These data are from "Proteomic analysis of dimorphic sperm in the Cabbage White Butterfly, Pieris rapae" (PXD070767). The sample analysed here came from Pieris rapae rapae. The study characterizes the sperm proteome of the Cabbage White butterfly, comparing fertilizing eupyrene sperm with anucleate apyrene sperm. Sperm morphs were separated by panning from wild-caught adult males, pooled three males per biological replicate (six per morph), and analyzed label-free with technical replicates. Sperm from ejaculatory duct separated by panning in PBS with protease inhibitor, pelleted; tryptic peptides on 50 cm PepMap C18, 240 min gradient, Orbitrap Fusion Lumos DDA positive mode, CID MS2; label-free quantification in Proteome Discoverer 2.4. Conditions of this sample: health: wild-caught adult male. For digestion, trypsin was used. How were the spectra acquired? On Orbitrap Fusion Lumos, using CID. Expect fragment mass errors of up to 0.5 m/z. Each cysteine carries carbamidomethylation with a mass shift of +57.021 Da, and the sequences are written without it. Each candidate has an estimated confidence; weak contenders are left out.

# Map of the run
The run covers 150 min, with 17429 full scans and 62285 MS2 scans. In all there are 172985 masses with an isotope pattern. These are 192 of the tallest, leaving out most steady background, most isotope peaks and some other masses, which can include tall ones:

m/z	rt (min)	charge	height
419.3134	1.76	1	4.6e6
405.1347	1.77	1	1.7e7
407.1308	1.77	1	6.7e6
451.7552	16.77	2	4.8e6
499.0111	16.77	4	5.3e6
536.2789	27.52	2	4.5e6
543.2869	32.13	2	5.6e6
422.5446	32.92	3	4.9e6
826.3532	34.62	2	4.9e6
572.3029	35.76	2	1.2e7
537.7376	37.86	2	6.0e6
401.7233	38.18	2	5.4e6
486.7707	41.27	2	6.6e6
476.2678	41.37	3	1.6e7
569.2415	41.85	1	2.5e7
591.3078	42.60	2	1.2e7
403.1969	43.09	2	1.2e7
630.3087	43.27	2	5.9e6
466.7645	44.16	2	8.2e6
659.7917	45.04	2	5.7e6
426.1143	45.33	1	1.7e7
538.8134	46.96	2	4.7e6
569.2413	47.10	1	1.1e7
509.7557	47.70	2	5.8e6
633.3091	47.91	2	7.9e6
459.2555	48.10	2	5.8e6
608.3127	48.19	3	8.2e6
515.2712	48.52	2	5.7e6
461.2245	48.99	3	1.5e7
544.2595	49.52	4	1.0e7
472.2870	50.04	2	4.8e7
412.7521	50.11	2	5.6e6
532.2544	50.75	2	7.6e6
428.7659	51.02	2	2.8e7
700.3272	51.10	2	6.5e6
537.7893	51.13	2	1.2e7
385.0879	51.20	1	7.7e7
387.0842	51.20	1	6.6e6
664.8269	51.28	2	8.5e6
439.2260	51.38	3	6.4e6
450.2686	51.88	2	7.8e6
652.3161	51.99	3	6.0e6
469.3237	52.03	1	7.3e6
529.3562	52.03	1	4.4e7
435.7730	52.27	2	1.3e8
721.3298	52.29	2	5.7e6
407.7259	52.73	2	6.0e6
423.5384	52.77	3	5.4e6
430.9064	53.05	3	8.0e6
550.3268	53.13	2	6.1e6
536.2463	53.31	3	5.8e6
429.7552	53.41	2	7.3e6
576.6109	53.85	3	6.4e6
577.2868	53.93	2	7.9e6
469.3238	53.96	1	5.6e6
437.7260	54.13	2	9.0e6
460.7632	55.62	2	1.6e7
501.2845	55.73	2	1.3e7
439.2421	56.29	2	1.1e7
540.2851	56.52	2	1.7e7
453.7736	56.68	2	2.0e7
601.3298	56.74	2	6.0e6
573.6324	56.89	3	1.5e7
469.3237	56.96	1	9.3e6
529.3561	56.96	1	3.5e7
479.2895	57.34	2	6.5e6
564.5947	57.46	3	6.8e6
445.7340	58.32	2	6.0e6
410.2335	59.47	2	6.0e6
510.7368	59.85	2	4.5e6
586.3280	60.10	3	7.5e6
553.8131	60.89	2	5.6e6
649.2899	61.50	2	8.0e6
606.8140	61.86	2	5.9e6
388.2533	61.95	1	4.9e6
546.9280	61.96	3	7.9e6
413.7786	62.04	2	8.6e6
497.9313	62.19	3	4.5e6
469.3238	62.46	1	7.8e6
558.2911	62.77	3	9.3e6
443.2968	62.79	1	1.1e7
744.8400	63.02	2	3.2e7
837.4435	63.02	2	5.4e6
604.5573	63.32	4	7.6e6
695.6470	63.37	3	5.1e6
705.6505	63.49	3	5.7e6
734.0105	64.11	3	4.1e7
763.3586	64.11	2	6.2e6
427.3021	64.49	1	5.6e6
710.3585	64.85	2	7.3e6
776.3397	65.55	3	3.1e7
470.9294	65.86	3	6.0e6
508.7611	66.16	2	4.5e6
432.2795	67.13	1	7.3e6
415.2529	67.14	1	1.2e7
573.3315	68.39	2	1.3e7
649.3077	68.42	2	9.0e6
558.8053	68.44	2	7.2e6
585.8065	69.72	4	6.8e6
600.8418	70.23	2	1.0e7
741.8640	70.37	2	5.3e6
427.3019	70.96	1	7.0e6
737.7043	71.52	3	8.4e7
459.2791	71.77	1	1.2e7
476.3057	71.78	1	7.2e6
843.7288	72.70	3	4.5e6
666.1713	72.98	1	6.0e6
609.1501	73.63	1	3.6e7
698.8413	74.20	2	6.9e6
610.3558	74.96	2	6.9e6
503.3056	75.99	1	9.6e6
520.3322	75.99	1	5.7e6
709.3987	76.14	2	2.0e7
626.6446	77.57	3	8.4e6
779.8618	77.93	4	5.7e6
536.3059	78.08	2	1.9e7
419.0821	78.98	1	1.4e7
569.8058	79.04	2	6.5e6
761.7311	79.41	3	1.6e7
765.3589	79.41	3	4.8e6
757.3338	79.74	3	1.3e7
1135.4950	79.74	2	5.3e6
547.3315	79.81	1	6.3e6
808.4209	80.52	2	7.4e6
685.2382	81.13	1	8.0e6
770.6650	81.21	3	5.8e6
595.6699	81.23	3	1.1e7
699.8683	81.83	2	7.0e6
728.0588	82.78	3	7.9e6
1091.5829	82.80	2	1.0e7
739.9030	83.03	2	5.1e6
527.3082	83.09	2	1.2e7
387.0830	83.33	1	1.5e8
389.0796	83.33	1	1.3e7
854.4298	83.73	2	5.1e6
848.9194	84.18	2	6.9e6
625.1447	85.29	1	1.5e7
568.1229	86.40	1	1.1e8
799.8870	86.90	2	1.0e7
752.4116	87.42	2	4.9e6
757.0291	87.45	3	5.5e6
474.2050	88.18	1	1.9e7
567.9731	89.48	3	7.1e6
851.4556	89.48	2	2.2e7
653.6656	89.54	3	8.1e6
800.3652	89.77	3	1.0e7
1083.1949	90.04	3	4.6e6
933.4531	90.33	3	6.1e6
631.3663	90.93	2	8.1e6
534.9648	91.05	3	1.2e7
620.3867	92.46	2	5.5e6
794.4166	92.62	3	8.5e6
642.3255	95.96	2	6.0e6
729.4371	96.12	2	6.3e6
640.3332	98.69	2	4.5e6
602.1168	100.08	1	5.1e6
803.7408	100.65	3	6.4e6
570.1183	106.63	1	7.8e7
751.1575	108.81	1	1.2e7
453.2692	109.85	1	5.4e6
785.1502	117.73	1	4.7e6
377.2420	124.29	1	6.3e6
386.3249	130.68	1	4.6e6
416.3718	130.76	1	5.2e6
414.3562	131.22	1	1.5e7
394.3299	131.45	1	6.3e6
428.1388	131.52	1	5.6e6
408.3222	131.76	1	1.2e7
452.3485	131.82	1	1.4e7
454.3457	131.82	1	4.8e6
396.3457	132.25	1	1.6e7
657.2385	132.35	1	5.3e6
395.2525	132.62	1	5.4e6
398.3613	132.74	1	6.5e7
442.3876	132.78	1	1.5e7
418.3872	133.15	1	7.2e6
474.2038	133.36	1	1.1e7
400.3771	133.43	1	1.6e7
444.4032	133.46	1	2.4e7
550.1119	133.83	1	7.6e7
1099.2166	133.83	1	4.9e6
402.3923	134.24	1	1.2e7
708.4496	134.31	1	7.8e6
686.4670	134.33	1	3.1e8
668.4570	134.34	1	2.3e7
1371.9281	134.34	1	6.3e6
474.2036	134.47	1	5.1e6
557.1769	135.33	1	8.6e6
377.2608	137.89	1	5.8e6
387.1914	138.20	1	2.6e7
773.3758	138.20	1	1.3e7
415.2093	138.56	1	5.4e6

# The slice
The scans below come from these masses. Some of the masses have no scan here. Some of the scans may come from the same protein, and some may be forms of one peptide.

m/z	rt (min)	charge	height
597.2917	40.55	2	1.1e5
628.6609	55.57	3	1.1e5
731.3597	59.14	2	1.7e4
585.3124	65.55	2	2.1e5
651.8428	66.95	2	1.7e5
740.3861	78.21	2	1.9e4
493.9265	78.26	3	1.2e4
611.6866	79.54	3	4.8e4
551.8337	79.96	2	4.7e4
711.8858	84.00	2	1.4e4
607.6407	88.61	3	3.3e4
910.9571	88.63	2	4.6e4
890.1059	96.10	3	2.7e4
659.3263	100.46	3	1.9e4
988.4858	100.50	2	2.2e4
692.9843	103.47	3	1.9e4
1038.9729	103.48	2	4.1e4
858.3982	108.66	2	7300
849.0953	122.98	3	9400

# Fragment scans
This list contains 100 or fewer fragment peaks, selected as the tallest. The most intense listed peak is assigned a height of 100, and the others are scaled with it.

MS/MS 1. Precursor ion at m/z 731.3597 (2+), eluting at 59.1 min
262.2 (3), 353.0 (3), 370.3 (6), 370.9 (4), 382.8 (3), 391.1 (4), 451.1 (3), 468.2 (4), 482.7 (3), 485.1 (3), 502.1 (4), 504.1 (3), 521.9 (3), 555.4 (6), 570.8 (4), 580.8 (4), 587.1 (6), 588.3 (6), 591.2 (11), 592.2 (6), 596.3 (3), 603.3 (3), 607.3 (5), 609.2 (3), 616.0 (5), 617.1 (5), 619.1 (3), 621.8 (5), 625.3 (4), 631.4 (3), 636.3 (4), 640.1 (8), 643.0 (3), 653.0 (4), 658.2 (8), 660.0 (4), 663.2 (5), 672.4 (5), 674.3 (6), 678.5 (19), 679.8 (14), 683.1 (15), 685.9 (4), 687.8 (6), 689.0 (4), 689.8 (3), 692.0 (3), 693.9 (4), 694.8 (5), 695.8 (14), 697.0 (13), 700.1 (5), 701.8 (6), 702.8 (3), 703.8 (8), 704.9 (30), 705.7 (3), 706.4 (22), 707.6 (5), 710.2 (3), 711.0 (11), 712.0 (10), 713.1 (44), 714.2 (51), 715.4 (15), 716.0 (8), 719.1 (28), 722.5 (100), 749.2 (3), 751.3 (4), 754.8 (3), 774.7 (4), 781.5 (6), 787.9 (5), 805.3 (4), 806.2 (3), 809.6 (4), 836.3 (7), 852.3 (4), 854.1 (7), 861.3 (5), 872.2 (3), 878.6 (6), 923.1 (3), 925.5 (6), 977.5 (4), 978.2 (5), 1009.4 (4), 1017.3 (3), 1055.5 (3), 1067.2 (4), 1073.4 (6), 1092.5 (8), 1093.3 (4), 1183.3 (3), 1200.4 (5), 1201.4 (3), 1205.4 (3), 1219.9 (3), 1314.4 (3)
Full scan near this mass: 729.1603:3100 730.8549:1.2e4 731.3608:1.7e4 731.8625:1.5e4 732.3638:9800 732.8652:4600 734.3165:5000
Fragment ions:
ion	m/z
y2 +SR	262.2
y3 +E	391.1
y4 +L	504.1
y5 +S	591.2
y9	977.5
y10 +D	1092.5
b3 +QQL	370.3
b4 +D	485.1
b11	1200.4
b4-NH3	468.2
b6-NH3	640.1
parent-H2O^2	722.5
b11+i	1201.4
Call: QQLDGDTLSLESR (confident, 98%)

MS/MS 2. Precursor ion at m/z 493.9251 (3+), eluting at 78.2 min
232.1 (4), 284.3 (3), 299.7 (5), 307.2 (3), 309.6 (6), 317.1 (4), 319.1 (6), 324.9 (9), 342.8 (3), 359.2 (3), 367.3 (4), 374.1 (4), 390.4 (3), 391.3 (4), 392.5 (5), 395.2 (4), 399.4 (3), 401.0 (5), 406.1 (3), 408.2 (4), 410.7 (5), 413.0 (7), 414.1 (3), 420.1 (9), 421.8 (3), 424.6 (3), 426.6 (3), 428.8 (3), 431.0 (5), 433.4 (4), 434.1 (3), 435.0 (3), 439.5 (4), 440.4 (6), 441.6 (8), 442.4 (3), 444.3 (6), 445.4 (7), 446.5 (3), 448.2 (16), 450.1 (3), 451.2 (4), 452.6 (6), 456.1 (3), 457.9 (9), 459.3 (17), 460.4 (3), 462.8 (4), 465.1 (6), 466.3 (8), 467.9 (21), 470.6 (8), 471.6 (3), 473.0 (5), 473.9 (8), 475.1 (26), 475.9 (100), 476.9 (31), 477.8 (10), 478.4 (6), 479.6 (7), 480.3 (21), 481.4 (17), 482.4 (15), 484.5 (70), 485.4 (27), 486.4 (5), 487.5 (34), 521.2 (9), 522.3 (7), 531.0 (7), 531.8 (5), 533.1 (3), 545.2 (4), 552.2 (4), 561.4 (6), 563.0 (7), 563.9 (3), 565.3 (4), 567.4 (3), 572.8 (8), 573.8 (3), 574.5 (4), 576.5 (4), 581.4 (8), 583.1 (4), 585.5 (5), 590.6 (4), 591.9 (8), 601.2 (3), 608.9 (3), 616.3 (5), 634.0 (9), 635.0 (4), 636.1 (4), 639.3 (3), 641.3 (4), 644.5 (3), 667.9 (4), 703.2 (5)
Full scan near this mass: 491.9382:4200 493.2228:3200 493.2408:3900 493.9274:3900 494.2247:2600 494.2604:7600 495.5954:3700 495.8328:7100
Fragment ions:
ion	m/z
y3 +SGR	319.1
y4 +T	420.1
y5 +T	521.2
b11^2	581.4
y9^2 or b9^2	480.3
b6 or y6	634.0
Call: CMASAIIVITTSGR (fairly confident, 90%)

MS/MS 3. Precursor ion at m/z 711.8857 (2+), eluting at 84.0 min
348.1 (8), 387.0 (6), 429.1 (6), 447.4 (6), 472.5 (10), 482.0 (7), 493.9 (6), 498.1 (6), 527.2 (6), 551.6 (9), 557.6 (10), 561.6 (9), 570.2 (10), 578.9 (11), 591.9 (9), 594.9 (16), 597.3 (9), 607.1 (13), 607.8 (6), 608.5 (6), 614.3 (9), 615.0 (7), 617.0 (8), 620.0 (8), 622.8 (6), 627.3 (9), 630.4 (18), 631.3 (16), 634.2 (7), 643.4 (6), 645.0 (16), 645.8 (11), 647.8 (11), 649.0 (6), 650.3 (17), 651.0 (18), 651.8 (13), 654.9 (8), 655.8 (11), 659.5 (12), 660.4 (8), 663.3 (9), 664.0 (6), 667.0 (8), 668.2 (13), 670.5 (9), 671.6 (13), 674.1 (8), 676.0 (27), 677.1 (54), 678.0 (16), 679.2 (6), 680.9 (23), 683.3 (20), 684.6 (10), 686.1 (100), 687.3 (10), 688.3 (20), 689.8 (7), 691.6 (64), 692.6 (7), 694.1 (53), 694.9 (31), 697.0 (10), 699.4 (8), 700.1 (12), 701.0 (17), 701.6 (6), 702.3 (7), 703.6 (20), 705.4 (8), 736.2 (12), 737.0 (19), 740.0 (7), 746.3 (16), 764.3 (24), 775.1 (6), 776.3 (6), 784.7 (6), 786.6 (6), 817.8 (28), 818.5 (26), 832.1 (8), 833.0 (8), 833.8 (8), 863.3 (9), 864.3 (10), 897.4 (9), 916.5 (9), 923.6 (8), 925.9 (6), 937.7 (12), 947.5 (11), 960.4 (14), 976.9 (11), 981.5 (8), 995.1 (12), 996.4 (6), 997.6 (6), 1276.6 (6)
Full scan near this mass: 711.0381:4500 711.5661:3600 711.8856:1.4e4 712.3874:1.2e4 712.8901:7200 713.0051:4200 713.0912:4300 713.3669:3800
Fragment ions:
ion	m/z
y6	677.1
y7 +S	764.3
y8 +V	863.3
y12^2	683.3
b4	447.4
b6 +LV	659.5
b7 +S	746.3
b9 +GL	916.5
b12 +CEA	1276.6
b4-H2O	429.1
y6+i	678.0
Call: GLYILVSGLCEAK (fairly confident, 85%)

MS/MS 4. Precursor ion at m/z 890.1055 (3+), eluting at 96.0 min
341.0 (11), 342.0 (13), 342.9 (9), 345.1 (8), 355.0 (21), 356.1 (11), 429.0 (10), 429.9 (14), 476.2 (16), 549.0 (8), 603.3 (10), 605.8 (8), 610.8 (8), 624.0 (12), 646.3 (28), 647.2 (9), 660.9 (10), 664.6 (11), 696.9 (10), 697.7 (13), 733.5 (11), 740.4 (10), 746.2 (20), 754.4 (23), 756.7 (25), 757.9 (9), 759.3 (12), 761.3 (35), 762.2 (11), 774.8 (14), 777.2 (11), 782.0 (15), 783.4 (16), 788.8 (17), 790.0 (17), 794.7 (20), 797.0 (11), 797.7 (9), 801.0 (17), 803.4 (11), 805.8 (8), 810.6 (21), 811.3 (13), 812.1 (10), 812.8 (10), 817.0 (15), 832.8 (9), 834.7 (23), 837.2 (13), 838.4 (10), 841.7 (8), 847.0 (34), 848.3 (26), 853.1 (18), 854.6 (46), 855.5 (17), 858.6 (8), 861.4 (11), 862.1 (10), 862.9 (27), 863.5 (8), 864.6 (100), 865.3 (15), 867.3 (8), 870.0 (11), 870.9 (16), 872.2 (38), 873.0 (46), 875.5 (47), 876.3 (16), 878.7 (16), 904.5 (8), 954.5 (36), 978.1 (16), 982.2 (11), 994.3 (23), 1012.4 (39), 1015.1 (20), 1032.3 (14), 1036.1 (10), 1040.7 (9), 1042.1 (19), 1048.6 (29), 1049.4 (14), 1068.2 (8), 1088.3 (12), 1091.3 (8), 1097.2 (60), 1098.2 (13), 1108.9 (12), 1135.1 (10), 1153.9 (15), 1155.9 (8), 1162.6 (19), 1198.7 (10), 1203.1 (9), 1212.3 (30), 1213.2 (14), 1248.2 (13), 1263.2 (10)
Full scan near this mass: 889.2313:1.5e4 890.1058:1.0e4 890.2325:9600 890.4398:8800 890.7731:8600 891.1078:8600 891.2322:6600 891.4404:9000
Fragment ions:
ion	m/z
y3 +VAR	345.1
y4 +M	476.2
y6 +GI	646.3
y7 +D	761.3
y8 +S	848.3
y10 +AE	1048.6
y14^2	759.3
y16^2 +NL	873.0
y21^2	1155.9
b7	811.3
b12^2	697.7
b13^2 +I	754.4
b17^2	954.5
b18^2 +D	1012.4
b19^2 +G	1040.7
b20^2 +I	1097.2
b21^2 +M	1162.6
b22^2 +V	1212.3
y6+i	647.2
y7+i	762.2
y10+i	1049.4
Call: IEN(deam)HQGMINLDQIIAESDGIMVAR (tentative, 55%); alternatively IENHQ(deam)GMINLDQIIAESDGIMVAR (doubtful, 30%); alternatively IENHQGMIN(deam)LDQIIAESDGIMVAR (doubtful, 5%)
The doubt is over which residue is modified.

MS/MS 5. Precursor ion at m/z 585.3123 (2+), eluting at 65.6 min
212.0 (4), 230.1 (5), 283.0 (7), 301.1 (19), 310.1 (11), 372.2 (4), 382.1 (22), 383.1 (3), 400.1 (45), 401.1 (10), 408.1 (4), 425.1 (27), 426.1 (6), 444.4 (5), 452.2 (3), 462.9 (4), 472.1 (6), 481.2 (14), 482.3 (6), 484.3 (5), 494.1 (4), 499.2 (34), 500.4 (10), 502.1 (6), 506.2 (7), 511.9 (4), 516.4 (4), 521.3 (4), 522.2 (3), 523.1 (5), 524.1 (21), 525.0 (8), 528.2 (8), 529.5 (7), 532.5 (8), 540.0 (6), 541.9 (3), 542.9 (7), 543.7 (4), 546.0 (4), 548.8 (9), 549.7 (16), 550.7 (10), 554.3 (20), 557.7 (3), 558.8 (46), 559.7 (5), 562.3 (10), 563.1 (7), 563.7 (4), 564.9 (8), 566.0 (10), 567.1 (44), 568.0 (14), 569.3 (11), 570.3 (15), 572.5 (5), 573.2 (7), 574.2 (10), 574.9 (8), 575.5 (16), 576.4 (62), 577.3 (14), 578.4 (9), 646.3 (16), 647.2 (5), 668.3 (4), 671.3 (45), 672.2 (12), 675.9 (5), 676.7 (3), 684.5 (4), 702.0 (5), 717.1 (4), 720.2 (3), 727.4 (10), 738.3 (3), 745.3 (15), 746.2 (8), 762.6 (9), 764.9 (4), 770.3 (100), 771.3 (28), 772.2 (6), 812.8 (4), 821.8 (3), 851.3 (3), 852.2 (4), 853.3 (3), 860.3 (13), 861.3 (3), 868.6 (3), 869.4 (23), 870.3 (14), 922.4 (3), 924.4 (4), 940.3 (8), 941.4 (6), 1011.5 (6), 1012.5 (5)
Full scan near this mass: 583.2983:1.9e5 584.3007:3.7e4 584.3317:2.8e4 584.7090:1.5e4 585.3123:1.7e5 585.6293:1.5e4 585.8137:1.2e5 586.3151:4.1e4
Fragment ions:
ion	m/z
y2 +YK	310.1
y3 +D	425.1
y4 +V	524.1
y5 +F	671.3
y6 +V	770.3
y7 +V	869.4
y8 +A	940.3
y9 +A	1011.5
b3 +GTA	230.1
b4 +A	301.1
b5 +V	400.1
b6 +V	499.2
b7 +F	646.3
b8 +V	745.3
b9 +D	860.3
y3-NH3	408.1
y8-H2O	922.4
b3-H2O	212.0
b4-H2O	283.0
b5-H2O	382.1
b6-H2O	481.2
b8-H2O	727.4
a5	372.2
parent-H2O^2	576.4
b5-H2O+i	383.1
b5+i	401.1
y3+i	426.1
b6-H2O+i	482.3
b6+i	500.4
y4+i	525.0
b7+i	647.2
y5+i	672.2
b8+i	746.2
y6+i	771.3
b9+i	861.3
y7+i	870.3
y9+i	1012.5
Call: GTAAVVFVDYK (confident, 99%)

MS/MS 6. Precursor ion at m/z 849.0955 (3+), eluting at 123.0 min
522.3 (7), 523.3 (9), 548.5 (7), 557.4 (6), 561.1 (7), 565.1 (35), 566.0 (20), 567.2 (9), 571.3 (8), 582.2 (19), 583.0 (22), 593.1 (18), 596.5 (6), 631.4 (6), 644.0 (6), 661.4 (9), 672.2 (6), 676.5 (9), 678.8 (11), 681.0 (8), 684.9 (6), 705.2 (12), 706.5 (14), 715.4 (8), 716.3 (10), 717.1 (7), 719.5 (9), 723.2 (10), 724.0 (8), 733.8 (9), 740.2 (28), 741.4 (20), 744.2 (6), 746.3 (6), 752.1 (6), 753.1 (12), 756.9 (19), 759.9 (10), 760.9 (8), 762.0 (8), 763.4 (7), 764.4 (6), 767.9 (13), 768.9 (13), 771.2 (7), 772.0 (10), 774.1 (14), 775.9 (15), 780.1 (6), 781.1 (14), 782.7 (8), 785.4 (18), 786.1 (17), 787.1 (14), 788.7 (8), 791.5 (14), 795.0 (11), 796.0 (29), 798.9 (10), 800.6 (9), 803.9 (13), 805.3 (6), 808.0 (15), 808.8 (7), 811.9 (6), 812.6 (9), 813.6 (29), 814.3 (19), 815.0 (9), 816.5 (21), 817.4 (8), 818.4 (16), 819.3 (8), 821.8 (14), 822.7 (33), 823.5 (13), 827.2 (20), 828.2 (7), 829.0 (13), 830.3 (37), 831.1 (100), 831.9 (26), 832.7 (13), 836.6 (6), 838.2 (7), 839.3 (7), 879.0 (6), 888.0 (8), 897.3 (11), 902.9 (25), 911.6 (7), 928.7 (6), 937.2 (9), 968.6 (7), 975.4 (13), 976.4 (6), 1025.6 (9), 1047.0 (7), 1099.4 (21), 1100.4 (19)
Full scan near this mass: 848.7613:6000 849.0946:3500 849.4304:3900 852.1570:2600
Fragment ions:
ion	m/z
y4	522.3
y5 +A	593.1
y6 +F	740.2
y9 +DMI	1099.4
y13^2	785.4
b6	672.2
b9 +FGV	975.4
b16^2	902.9
b13^2 or y6-NH3	723.2
Call: DKSDLIFGVEQNVDMIFASFIR with an M+1 precursor (tentative, 60%)

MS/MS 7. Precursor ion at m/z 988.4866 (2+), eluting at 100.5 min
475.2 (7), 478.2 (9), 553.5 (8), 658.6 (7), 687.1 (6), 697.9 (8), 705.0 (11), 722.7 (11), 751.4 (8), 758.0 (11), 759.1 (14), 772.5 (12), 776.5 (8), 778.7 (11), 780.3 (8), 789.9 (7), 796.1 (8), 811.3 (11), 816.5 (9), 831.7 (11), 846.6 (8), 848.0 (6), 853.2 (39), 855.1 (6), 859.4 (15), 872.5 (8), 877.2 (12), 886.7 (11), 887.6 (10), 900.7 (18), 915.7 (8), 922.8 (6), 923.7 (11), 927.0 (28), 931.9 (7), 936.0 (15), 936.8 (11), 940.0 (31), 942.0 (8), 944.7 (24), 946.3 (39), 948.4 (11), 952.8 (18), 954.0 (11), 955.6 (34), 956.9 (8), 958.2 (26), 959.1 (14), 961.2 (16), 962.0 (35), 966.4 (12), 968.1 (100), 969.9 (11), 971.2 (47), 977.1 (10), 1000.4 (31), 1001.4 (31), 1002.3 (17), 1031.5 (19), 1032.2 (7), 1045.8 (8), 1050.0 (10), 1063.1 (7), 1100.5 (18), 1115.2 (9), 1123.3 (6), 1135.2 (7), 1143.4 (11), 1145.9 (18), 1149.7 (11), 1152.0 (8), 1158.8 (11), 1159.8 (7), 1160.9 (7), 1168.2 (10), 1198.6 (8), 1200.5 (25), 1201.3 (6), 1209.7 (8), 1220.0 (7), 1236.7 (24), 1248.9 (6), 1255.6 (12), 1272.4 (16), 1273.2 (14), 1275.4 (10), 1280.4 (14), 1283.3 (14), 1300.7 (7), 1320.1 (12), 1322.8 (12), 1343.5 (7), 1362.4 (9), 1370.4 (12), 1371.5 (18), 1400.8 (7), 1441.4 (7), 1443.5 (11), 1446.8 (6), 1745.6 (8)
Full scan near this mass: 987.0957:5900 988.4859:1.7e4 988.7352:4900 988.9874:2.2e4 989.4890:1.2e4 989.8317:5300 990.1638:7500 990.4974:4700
Fragment ions:
ion	m/z
y4	478.2
y7 +CTG	796.1
y8 +G	853.2
y9 +F	1000.4
y11 +TV	1200.5
y13 +VA	1370.4
b8	776.5
b9 +T	877.2
b11 +VF	1123.3
b14 +GCT	1441.4
b5-H2O	475.2
b7-H2O	687.1
b8-NH3	759.1
b9-H2O	859.4
y11+i	1201.3
Call: SSFNGIVATVFGCTGFVGR (confident, 99%)

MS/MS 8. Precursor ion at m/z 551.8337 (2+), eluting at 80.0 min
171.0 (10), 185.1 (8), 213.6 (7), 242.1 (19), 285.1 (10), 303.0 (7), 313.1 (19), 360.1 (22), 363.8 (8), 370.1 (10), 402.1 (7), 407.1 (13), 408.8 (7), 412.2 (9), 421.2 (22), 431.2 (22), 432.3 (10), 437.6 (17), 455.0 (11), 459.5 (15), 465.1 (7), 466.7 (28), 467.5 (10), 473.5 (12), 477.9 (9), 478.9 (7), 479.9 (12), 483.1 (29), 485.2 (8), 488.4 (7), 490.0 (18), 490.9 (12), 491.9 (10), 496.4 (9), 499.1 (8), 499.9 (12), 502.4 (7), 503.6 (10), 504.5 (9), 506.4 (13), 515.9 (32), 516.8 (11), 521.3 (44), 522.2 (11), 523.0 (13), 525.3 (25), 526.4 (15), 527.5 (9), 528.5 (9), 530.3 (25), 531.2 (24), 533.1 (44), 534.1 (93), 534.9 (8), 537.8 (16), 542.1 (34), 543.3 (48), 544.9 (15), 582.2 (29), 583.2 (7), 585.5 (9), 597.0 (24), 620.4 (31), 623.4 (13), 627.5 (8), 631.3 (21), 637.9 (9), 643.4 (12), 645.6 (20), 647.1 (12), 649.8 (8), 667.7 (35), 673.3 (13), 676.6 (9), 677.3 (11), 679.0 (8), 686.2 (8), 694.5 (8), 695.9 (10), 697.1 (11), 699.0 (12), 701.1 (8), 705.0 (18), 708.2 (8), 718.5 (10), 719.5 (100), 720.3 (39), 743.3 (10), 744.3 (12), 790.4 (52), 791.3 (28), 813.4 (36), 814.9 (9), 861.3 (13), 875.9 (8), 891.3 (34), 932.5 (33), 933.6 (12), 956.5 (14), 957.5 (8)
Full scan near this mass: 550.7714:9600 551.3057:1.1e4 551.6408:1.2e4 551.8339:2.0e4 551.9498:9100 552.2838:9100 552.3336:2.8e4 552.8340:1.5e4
Fragment ions:
ion	m/z
y3 +FLK	407.1
y4 +N	521.3
y5 +V	620.4
y7 +GI	790.4
y8 +A	861.3
y9 +A	932.5
b2 +AV	171.0
b4 +AA	313.1
b5 +G	370.1
b7 +IV	582.2
b10 +NFL	956.5
b6-H2O	465.1
a4	285.1
b3 or y2-H2O	242.1
y4+i	522.2
b7+i	583.2
y7+i	791.3
y9+i	933.6
b10+i	957.5
Call: AVAAGIVNFLK (confident, 99%)

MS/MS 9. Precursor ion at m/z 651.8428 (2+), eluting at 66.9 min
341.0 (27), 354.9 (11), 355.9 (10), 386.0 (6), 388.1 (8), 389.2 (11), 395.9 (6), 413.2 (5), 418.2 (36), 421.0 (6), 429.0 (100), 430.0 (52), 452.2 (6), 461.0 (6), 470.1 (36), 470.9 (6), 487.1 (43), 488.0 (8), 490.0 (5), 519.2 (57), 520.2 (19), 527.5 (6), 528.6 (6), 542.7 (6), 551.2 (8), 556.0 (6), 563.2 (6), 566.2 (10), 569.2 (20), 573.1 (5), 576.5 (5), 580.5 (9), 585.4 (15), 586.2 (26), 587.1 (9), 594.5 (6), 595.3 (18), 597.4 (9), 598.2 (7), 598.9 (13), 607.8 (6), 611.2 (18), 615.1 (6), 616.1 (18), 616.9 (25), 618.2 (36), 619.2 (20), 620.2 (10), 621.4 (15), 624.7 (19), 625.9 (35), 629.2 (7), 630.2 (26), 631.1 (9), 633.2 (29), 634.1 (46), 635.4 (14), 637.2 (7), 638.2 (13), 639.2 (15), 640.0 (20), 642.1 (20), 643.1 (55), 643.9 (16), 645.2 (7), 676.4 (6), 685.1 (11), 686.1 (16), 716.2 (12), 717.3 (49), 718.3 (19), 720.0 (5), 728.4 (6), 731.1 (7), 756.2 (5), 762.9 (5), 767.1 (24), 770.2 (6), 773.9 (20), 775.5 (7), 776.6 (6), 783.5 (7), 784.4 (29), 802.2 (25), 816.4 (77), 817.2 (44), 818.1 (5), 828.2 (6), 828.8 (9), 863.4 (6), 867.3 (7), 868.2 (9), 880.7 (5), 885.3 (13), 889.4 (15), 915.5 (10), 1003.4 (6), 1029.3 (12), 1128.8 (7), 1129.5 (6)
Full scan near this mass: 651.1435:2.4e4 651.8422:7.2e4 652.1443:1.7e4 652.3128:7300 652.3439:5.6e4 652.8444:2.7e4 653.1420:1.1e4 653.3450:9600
Fragment ions:
ion	m/z
y3 +GWR	418.2
y4 +T	519.2
y5 +V	618.2
y6 +V	717.3
y7 +V	816.4
y8 +V	915.5
b4	388.1
b5 +V	487.1
b6 +V	586.2
b8 +VV	784.4
b9 +T	885.3
b5-NH3	470.1
b6-NH3	569.2
b9-H2O	867.3
parent-H2O^2	643.1
b5-NH3+i	470.9
b5+i	488.0
y4+i	520.2
b6+i	587.1
y6+i	718.3
y7+i	817.2
Call: TGDNVVVVTGWR (confident, 99%)

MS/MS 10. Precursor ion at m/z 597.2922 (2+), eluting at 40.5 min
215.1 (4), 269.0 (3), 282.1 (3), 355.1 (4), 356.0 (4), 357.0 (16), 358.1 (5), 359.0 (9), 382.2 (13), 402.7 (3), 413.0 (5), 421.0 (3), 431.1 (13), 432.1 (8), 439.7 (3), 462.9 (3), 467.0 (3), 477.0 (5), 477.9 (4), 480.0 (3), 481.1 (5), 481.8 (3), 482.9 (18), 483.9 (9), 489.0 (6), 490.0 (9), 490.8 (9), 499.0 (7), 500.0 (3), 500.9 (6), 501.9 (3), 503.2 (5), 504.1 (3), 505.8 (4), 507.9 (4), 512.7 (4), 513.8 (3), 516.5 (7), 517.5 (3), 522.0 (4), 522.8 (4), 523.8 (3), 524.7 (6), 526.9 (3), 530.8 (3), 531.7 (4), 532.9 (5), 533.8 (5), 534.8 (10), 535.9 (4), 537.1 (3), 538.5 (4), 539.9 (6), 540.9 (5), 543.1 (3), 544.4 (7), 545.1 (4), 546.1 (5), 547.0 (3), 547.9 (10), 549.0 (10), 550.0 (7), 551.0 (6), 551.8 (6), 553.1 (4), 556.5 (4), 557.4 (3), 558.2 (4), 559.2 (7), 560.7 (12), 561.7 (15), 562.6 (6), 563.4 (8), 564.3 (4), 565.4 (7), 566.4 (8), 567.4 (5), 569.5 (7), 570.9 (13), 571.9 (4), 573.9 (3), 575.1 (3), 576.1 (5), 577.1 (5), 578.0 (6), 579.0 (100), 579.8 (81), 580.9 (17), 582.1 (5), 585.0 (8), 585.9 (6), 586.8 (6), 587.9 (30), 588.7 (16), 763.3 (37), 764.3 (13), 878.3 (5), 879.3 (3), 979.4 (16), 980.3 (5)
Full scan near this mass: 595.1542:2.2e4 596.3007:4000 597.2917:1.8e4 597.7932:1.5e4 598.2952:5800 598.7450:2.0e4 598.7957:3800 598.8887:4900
Fragment ions:
ion	m/z
y6	763.3
y6^2	382.2
y7 +D	878.3
y8 +T	979.4
b2 +LT	215.1
b4 +TD	431.1
y6+i	764.3
y7+i	879.3
y8+i	980.3
Call: LTTDPAYQER (fairly confident, 95%)

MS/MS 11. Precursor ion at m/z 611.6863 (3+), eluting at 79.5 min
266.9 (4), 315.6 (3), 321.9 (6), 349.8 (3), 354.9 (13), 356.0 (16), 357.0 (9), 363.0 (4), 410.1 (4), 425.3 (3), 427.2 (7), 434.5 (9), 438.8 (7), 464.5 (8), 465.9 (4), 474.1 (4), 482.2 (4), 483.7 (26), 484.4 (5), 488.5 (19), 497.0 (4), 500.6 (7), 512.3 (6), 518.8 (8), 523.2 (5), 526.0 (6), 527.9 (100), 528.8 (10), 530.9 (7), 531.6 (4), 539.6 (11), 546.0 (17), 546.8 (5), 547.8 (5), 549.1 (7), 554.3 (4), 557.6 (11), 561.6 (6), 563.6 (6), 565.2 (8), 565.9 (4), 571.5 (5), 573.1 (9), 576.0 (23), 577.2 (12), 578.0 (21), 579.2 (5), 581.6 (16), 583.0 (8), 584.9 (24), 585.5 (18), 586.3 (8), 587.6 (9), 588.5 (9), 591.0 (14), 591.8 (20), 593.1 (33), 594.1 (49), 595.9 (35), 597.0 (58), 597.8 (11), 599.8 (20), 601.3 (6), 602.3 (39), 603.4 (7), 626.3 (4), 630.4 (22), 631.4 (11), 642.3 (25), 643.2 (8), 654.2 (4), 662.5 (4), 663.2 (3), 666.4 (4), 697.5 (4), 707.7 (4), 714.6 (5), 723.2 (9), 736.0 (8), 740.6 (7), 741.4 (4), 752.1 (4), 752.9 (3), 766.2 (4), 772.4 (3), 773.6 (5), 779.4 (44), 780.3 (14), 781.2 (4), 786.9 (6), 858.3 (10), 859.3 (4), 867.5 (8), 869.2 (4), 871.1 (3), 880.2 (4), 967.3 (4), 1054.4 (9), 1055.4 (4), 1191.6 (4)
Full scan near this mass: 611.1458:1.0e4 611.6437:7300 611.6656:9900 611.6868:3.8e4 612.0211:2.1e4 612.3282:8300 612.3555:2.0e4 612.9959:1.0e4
Fragment ions:
ion	m/z
y6	630.4
y8 +DL	858.3
y10^2 +PV	527.9
b5	512.3
b7 +PG	666.4
b9^2 +LP	438.8
b10^2 +V	488.5
b11^2 +D	546.0
b12^2 +L	602.3
y10-H2O^2	518.8
b16^2 or b8	779.4
y6+i	631.4
y8+i	859.3
Call: KGVNLPGLPVDLPAVSEK (fairly confident, 90%)

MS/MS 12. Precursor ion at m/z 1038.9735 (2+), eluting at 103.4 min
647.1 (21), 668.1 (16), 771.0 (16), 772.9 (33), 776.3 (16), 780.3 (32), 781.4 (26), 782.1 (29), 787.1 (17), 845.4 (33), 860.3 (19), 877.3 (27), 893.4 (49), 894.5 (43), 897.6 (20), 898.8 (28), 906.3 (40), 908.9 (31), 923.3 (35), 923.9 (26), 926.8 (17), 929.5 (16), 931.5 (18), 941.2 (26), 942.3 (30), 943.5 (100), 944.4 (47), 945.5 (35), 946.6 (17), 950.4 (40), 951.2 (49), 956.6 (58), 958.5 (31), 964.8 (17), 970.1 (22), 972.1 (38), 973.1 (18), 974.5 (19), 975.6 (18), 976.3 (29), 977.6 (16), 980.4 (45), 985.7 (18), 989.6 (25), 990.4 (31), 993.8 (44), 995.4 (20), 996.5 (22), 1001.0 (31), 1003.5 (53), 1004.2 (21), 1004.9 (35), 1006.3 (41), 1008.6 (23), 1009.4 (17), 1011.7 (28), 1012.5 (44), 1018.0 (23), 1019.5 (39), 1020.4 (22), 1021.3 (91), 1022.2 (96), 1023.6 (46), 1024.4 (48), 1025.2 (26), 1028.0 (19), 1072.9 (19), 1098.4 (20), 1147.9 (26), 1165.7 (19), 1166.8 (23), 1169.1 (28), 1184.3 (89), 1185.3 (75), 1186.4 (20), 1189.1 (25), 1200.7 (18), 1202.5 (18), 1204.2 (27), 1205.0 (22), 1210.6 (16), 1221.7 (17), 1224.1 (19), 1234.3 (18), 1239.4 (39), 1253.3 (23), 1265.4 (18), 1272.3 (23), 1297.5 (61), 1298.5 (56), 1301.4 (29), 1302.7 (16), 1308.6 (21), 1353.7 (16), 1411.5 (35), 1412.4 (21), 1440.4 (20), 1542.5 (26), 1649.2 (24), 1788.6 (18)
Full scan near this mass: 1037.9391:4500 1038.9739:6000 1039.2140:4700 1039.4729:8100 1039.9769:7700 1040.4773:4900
Fragment ions:
ion	m/z
y5	647.1
y6 +E	776.3
y7 +T	877.3
y8 +F	1024.4
y9 +C	1184.3
y10 +L	1297.5
y15^2	989.6
b6	780.3
b7 +L	893.4
b9 +CF	1200.7
b10 +T	1301.4
y7-NH3	860.3
y8+i	1025.2
y9+i	1185.3
y10+i	1298.5
Call: VYCIMLLCFTEDELDR (fairly confident, 90%)

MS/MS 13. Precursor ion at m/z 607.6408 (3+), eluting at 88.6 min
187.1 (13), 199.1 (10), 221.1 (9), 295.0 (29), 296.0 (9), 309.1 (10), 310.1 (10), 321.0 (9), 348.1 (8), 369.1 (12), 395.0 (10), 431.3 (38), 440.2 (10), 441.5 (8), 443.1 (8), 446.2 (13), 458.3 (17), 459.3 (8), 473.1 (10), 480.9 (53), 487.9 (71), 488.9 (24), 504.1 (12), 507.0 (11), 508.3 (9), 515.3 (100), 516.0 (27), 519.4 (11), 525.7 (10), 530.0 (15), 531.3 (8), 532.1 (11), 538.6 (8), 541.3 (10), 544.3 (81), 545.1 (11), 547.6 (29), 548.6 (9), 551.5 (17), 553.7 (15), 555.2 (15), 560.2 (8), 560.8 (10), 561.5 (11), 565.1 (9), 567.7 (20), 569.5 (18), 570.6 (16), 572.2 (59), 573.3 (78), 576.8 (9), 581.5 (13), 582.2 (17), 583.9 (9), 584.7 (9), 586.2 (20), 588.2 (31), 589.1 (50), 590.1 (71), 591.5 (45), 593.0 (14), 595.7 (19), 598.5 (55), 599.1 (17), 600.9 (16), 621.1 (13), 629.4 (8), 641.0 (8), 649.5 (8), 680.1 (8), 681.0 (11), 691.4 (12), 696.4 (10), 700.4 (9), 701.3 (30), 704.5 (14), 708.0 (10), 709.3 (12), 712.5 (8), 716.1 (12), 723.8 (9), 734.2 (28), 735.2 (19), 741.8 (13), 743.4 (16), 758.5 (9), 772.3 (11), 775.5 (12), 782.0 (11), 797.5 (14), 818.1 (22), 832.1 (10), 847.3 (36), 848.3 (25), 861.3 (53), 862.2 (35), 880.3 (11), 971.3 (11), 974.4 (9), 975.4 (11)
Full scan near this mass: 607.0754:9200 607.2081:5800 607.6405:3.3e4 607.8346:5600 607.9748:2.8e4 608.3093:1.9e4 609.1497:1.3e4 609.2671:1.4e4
Fragment ions:
ion	m/z
y5	572.2
y6 +E	701.3
y7 +C	861.3
y7^2	431.3
y8 +L	974.4
y8^2	487.9
y9^2 +I	544.3
y10^2 +L	600.9
y14^2	818.1
b2 +GE	187.1
b6	621.1
b7 +L	734.2
b8 +I	847.3
b9^2 +L	480.9
b10^2 +C	560.8
y5-NH3	555.2
b5-H2O	532.1
b8+i	848.3
y7+i	862.2
Call: GESFEALILCEPQSLK (fairly confident, 90%)

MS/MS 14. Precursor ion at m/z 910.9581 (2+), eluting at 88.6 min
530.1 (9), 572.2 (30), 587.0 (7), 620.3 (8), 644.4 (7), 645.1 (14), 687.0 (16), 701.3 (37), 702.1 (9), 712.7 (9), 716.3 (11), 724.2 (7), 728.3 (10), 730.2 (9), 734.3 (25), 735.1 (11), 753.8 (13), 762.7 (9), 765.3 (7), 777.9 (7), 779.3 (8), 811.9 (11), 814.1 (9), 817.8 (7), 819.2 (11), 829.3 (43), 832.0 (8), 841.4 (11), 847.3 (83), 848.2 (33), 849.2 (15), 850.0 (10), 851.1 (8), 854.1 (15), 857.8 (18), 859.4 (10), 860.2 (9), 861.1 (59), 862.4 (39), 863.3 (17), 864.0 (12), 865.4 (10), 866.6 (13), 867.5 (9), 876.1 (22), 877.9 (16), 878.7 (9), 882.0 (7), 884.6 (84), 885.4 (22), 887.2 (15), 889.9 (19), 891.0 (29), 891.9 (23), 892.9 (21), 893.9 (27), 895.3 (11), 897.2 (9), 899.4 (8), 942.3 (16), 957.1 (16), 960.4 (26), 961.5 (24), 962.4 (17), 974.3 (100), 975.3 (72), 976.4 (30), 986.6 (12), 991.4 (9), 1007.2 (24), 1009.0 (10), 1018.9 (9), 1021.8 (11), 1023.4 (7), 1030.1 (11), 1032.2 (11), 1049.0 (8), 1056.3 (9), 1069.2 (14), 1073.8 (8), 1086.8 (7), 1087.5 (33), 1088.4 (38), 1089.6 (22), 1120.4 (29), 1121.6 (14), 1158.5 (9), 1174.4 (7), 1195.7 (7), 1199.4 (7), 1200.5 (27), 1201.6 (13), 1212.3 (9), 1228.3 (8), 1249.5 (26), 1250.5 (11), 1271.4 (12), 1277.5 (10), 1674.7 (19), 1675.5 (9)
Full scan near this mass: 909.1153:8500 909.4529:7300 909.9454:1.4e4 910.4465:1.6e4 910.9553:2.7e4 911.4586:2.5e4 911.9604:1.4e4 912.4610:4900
The same neutral mass as scan 13, at another charge and at about the same time. The peaks in common include scan 13's b7, b8, y5, y6, y7, y8 and y14^2.
Fragment ions:
ion	m/z
y5	572.2
y6 +E	701.3
y7 +C	861.1
y8 +L	974.3
y9 +I	1087.5
y10 +L	1200.5
y11 +A	1271.4
y14^2 +SFE	817.8
b7	734.3
b8 +I	847.3
b9 +L	960.4
b10 +C	1120.4
b11 +E	1249.5
b15	1674.7
y13-H2O^2	765.3
b7-H2O	716.3
b8-H2O	829.3
b9-H2O	942.3
b7+i	735.1
b8+i	848.2
y8+i	975.3
y10+i	1201.6
b11+i	1250.5
b15+i	1675.5
Call: GESFEALILCEPQSLK (confident, 99%)

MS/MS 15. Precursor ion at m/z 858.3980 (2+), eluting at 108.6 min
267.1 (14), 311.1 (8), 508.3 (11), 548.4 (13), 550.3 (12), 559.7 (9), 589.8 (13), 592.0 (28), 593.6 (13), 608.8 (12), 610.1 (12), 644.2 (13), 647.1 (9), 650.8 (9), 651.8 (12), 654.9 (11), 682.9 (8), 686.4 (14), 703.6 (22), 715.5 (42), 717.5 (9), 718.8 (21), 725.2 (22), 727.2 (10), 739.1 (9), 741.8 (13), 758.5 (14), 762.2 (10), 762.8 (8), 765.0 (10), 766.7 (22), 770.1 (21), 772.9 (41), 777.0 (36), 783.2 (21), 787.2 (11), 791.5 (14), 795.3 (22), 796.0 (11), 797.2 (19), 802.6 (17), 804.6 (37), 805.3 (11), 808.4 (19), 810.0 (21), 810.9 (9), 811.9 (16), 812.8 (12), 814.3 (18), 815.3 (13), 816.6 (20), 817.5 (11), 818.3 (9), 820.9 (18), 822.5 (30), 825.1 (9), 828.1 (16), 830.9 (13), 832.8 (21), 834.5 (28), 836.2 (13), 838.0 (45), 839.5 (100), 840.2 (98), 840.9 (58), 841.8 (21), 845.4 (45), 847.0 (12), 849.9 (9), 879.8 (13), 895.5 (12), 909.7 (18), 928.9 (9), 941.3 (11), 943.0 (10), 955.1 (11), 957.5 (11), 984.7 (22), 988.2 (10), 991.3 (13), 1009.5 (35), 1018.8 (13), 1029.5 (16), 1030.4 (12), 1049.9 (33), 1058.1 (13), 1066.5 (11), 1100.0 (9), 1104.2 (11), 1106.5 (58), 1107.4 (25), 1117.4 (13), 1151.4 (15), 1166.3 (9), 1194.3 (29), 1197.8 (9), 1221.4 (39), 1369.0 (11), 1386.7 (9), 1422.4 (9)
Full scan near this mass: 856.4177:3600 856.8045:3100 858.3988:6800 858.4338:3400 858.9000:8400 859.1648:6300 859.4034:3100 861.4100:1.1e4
Fragment ions:
ion	m/z
y4	508.3
y8	1009.5
y9 +P	1106.5
y10 +D	1221.4
y12^2 +FF	758.5
b5	610.1
y9+i	1107.4
Call: AEFFDPDEWATLFK (leaning, 75%)

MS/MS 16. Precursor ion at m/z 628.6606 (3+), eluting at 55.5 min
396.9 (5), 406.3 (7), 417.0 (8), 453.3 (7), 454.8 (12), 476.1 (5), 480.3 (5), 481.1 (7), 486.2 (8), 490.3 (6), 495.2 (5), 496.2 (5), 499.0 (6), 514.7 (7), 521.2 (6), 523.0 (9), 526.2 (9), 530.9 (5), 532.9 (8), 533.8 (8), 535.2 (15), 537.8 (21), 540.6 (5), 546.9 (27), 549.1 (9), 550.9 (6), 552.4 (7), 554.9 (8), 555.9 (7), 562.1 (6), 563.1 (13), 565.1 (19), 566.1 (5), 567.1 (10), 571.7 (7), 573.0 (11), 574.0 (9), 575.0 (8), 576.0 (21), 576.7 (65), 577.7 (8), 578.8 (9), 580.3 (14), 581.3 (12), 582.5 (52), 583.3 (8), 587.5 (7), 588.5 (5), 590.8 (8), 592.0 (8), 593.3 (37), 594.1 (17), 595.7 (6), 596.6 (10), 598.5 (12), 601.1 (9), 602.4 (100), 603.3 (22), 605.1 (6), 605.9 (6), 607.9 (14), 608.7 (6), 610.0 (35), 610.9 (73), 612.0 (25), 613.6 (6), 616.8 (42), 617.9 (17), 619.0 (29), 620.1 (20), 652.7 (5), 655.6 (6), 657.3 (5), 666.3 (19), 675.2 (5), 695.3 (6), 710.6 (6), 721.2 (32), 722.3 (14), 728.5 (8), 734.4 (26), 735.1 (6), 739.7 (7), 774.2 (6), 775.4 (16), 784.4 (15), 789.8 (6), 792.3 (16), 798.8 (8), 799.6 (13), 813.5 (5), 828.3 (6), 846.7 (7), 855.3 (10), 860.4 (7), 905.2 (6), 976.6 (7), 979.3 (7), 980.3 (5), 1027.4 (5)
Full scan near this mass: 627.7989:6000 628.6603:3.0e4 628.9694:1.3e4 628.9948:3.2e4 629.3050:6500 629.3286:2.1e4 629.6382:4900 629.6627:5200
Fragment ions:
ion	m/z
y5	535.2
y7 +SV	721.2
y8 +A	792.3
y10 +AI	976.6
y15^2	734.4
y17^2 +IE	855.3
b4	417.0
b9^2	454.8
b10 +A	979.3
b11^2 +I	546.9
b12^2 +A	582.5
b6-H2O	567.1
b13-H2O^2	616.8
b16^2 or y8-NH3	775.4
b10+i	980.3
Call: SSIEPAHSVAIASVEASTK (confident, 99%)

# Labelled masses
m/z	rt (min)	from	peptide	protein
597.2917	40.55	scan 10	LTTDPAYQER	Pyruvate kinase (A0A821PVZ9)
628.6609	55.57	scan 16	SSIEPAHSVAIASVEASTK	a variant or close relative of Pyruvate kinase (A0A821PVZ9)
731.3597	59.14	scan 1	QQLDGDTLSLESR	SGTA homodimerisation domain-containing protein (A0A9P0XE26)
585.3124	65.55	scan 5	GTAAVVFVDYK	Pyruvate kinase (A0A821PVZ9)
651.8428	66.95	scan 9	TGDNVVVVTGWR	Pyruvate kinase (A0A821PVZ9)
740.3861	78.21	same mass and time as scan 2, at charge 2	CMASAIIVITTSGR	Pyruvate kinase (A0A821PVZ9)
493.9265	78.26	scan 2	CMASAIIVITTSGR	Pyruvate kinase (A0A821PVZ9)
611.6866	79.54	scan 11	KGVNLPGLPVDLPAVSEK	Pyruvate kinase (A0A821PVZ9)
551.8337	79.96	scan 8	AVAAGIVNFLK	SGTA homodimerisation domain-containing protein (A0A9P0XE26)
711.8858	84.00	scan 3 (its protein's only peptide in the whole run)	GLYILVSGLCEAK	Cyclic nucleotide-binding domain-containing protein (A0A821SH83) (rests on one peptide)
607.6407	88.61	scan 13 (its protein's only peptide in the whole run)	GESFEALILCEPQSLK	Galectin (A0A9P0TSJ3) (rests on one peptide)
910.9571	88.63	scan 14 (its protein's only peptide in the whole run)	GESFEALILCEPQSLK	Galectin (A0A9P0TSJ3) (rests on one peptide)
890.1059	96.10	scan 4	IEN(deam)HQGMINLDQIIAESDGIMVAR (site uncertain)	Pyruvate kinase (A0A821PVZ9)
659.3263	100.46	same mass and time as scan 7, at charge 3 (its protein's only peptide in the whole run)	SSFNGIVATVFGCTGFVGR	NADH dehydrogenase [ubiquinone] 1 alpha subcomplex subunit 9, mitochondrial (A0A9P0TU83) (rests on one peptide)
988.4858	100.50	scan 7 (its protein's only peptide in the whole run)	SSFNGIVATVFGCTGFVGR	NADH dehydrogenase [ubiquinone] 1 alpha subcomplex subunit 9, mitochondrial (A0A9P0TU83) (rests on one peptide)
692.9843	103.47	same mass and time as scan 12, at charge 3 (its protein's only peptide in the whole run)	VYCIMLLCFTEDELDR	Uncharacterized protein (A0A9P0X7R9) (rests on one peptide)
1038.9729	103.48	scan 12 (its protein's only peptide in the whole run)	VYCIMLLCFTEDELDR	Uncharacterized protein (A0A9P0X7R9) (rests on one peptide)
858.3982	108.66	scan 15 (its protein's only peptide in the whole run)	AEFFDPDEWATLFK (uncertain)	Putative alpha-L-fucosidase (A0A9P0XDH8), if the peptide is right (rests on one peptide)
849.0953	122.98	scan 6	DKSDLIFGVEQNVDMIFASFIR with an M+1 precursor (uncertain)	Pyruvate kinase (A0A821PVZ9), if the peptide is right

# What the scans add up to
- Scans 1 and 8: 2 peptides of SGTA homodimerisation domain-containing protein (PIBRA_LOCUS11013, A0A9P0XE26, Pieris brassicae). These scans cover residues 6-29 of its 291 residues.
- Scans 2, 4, 5, 9, 10, 11 and 16: 7 peptides of Pyruvate kinase (PMACD_LOCUS4197, A0A821PVZ9, Pieris macdunnoughi) or of its close relatives. Scan 6 may belong here too.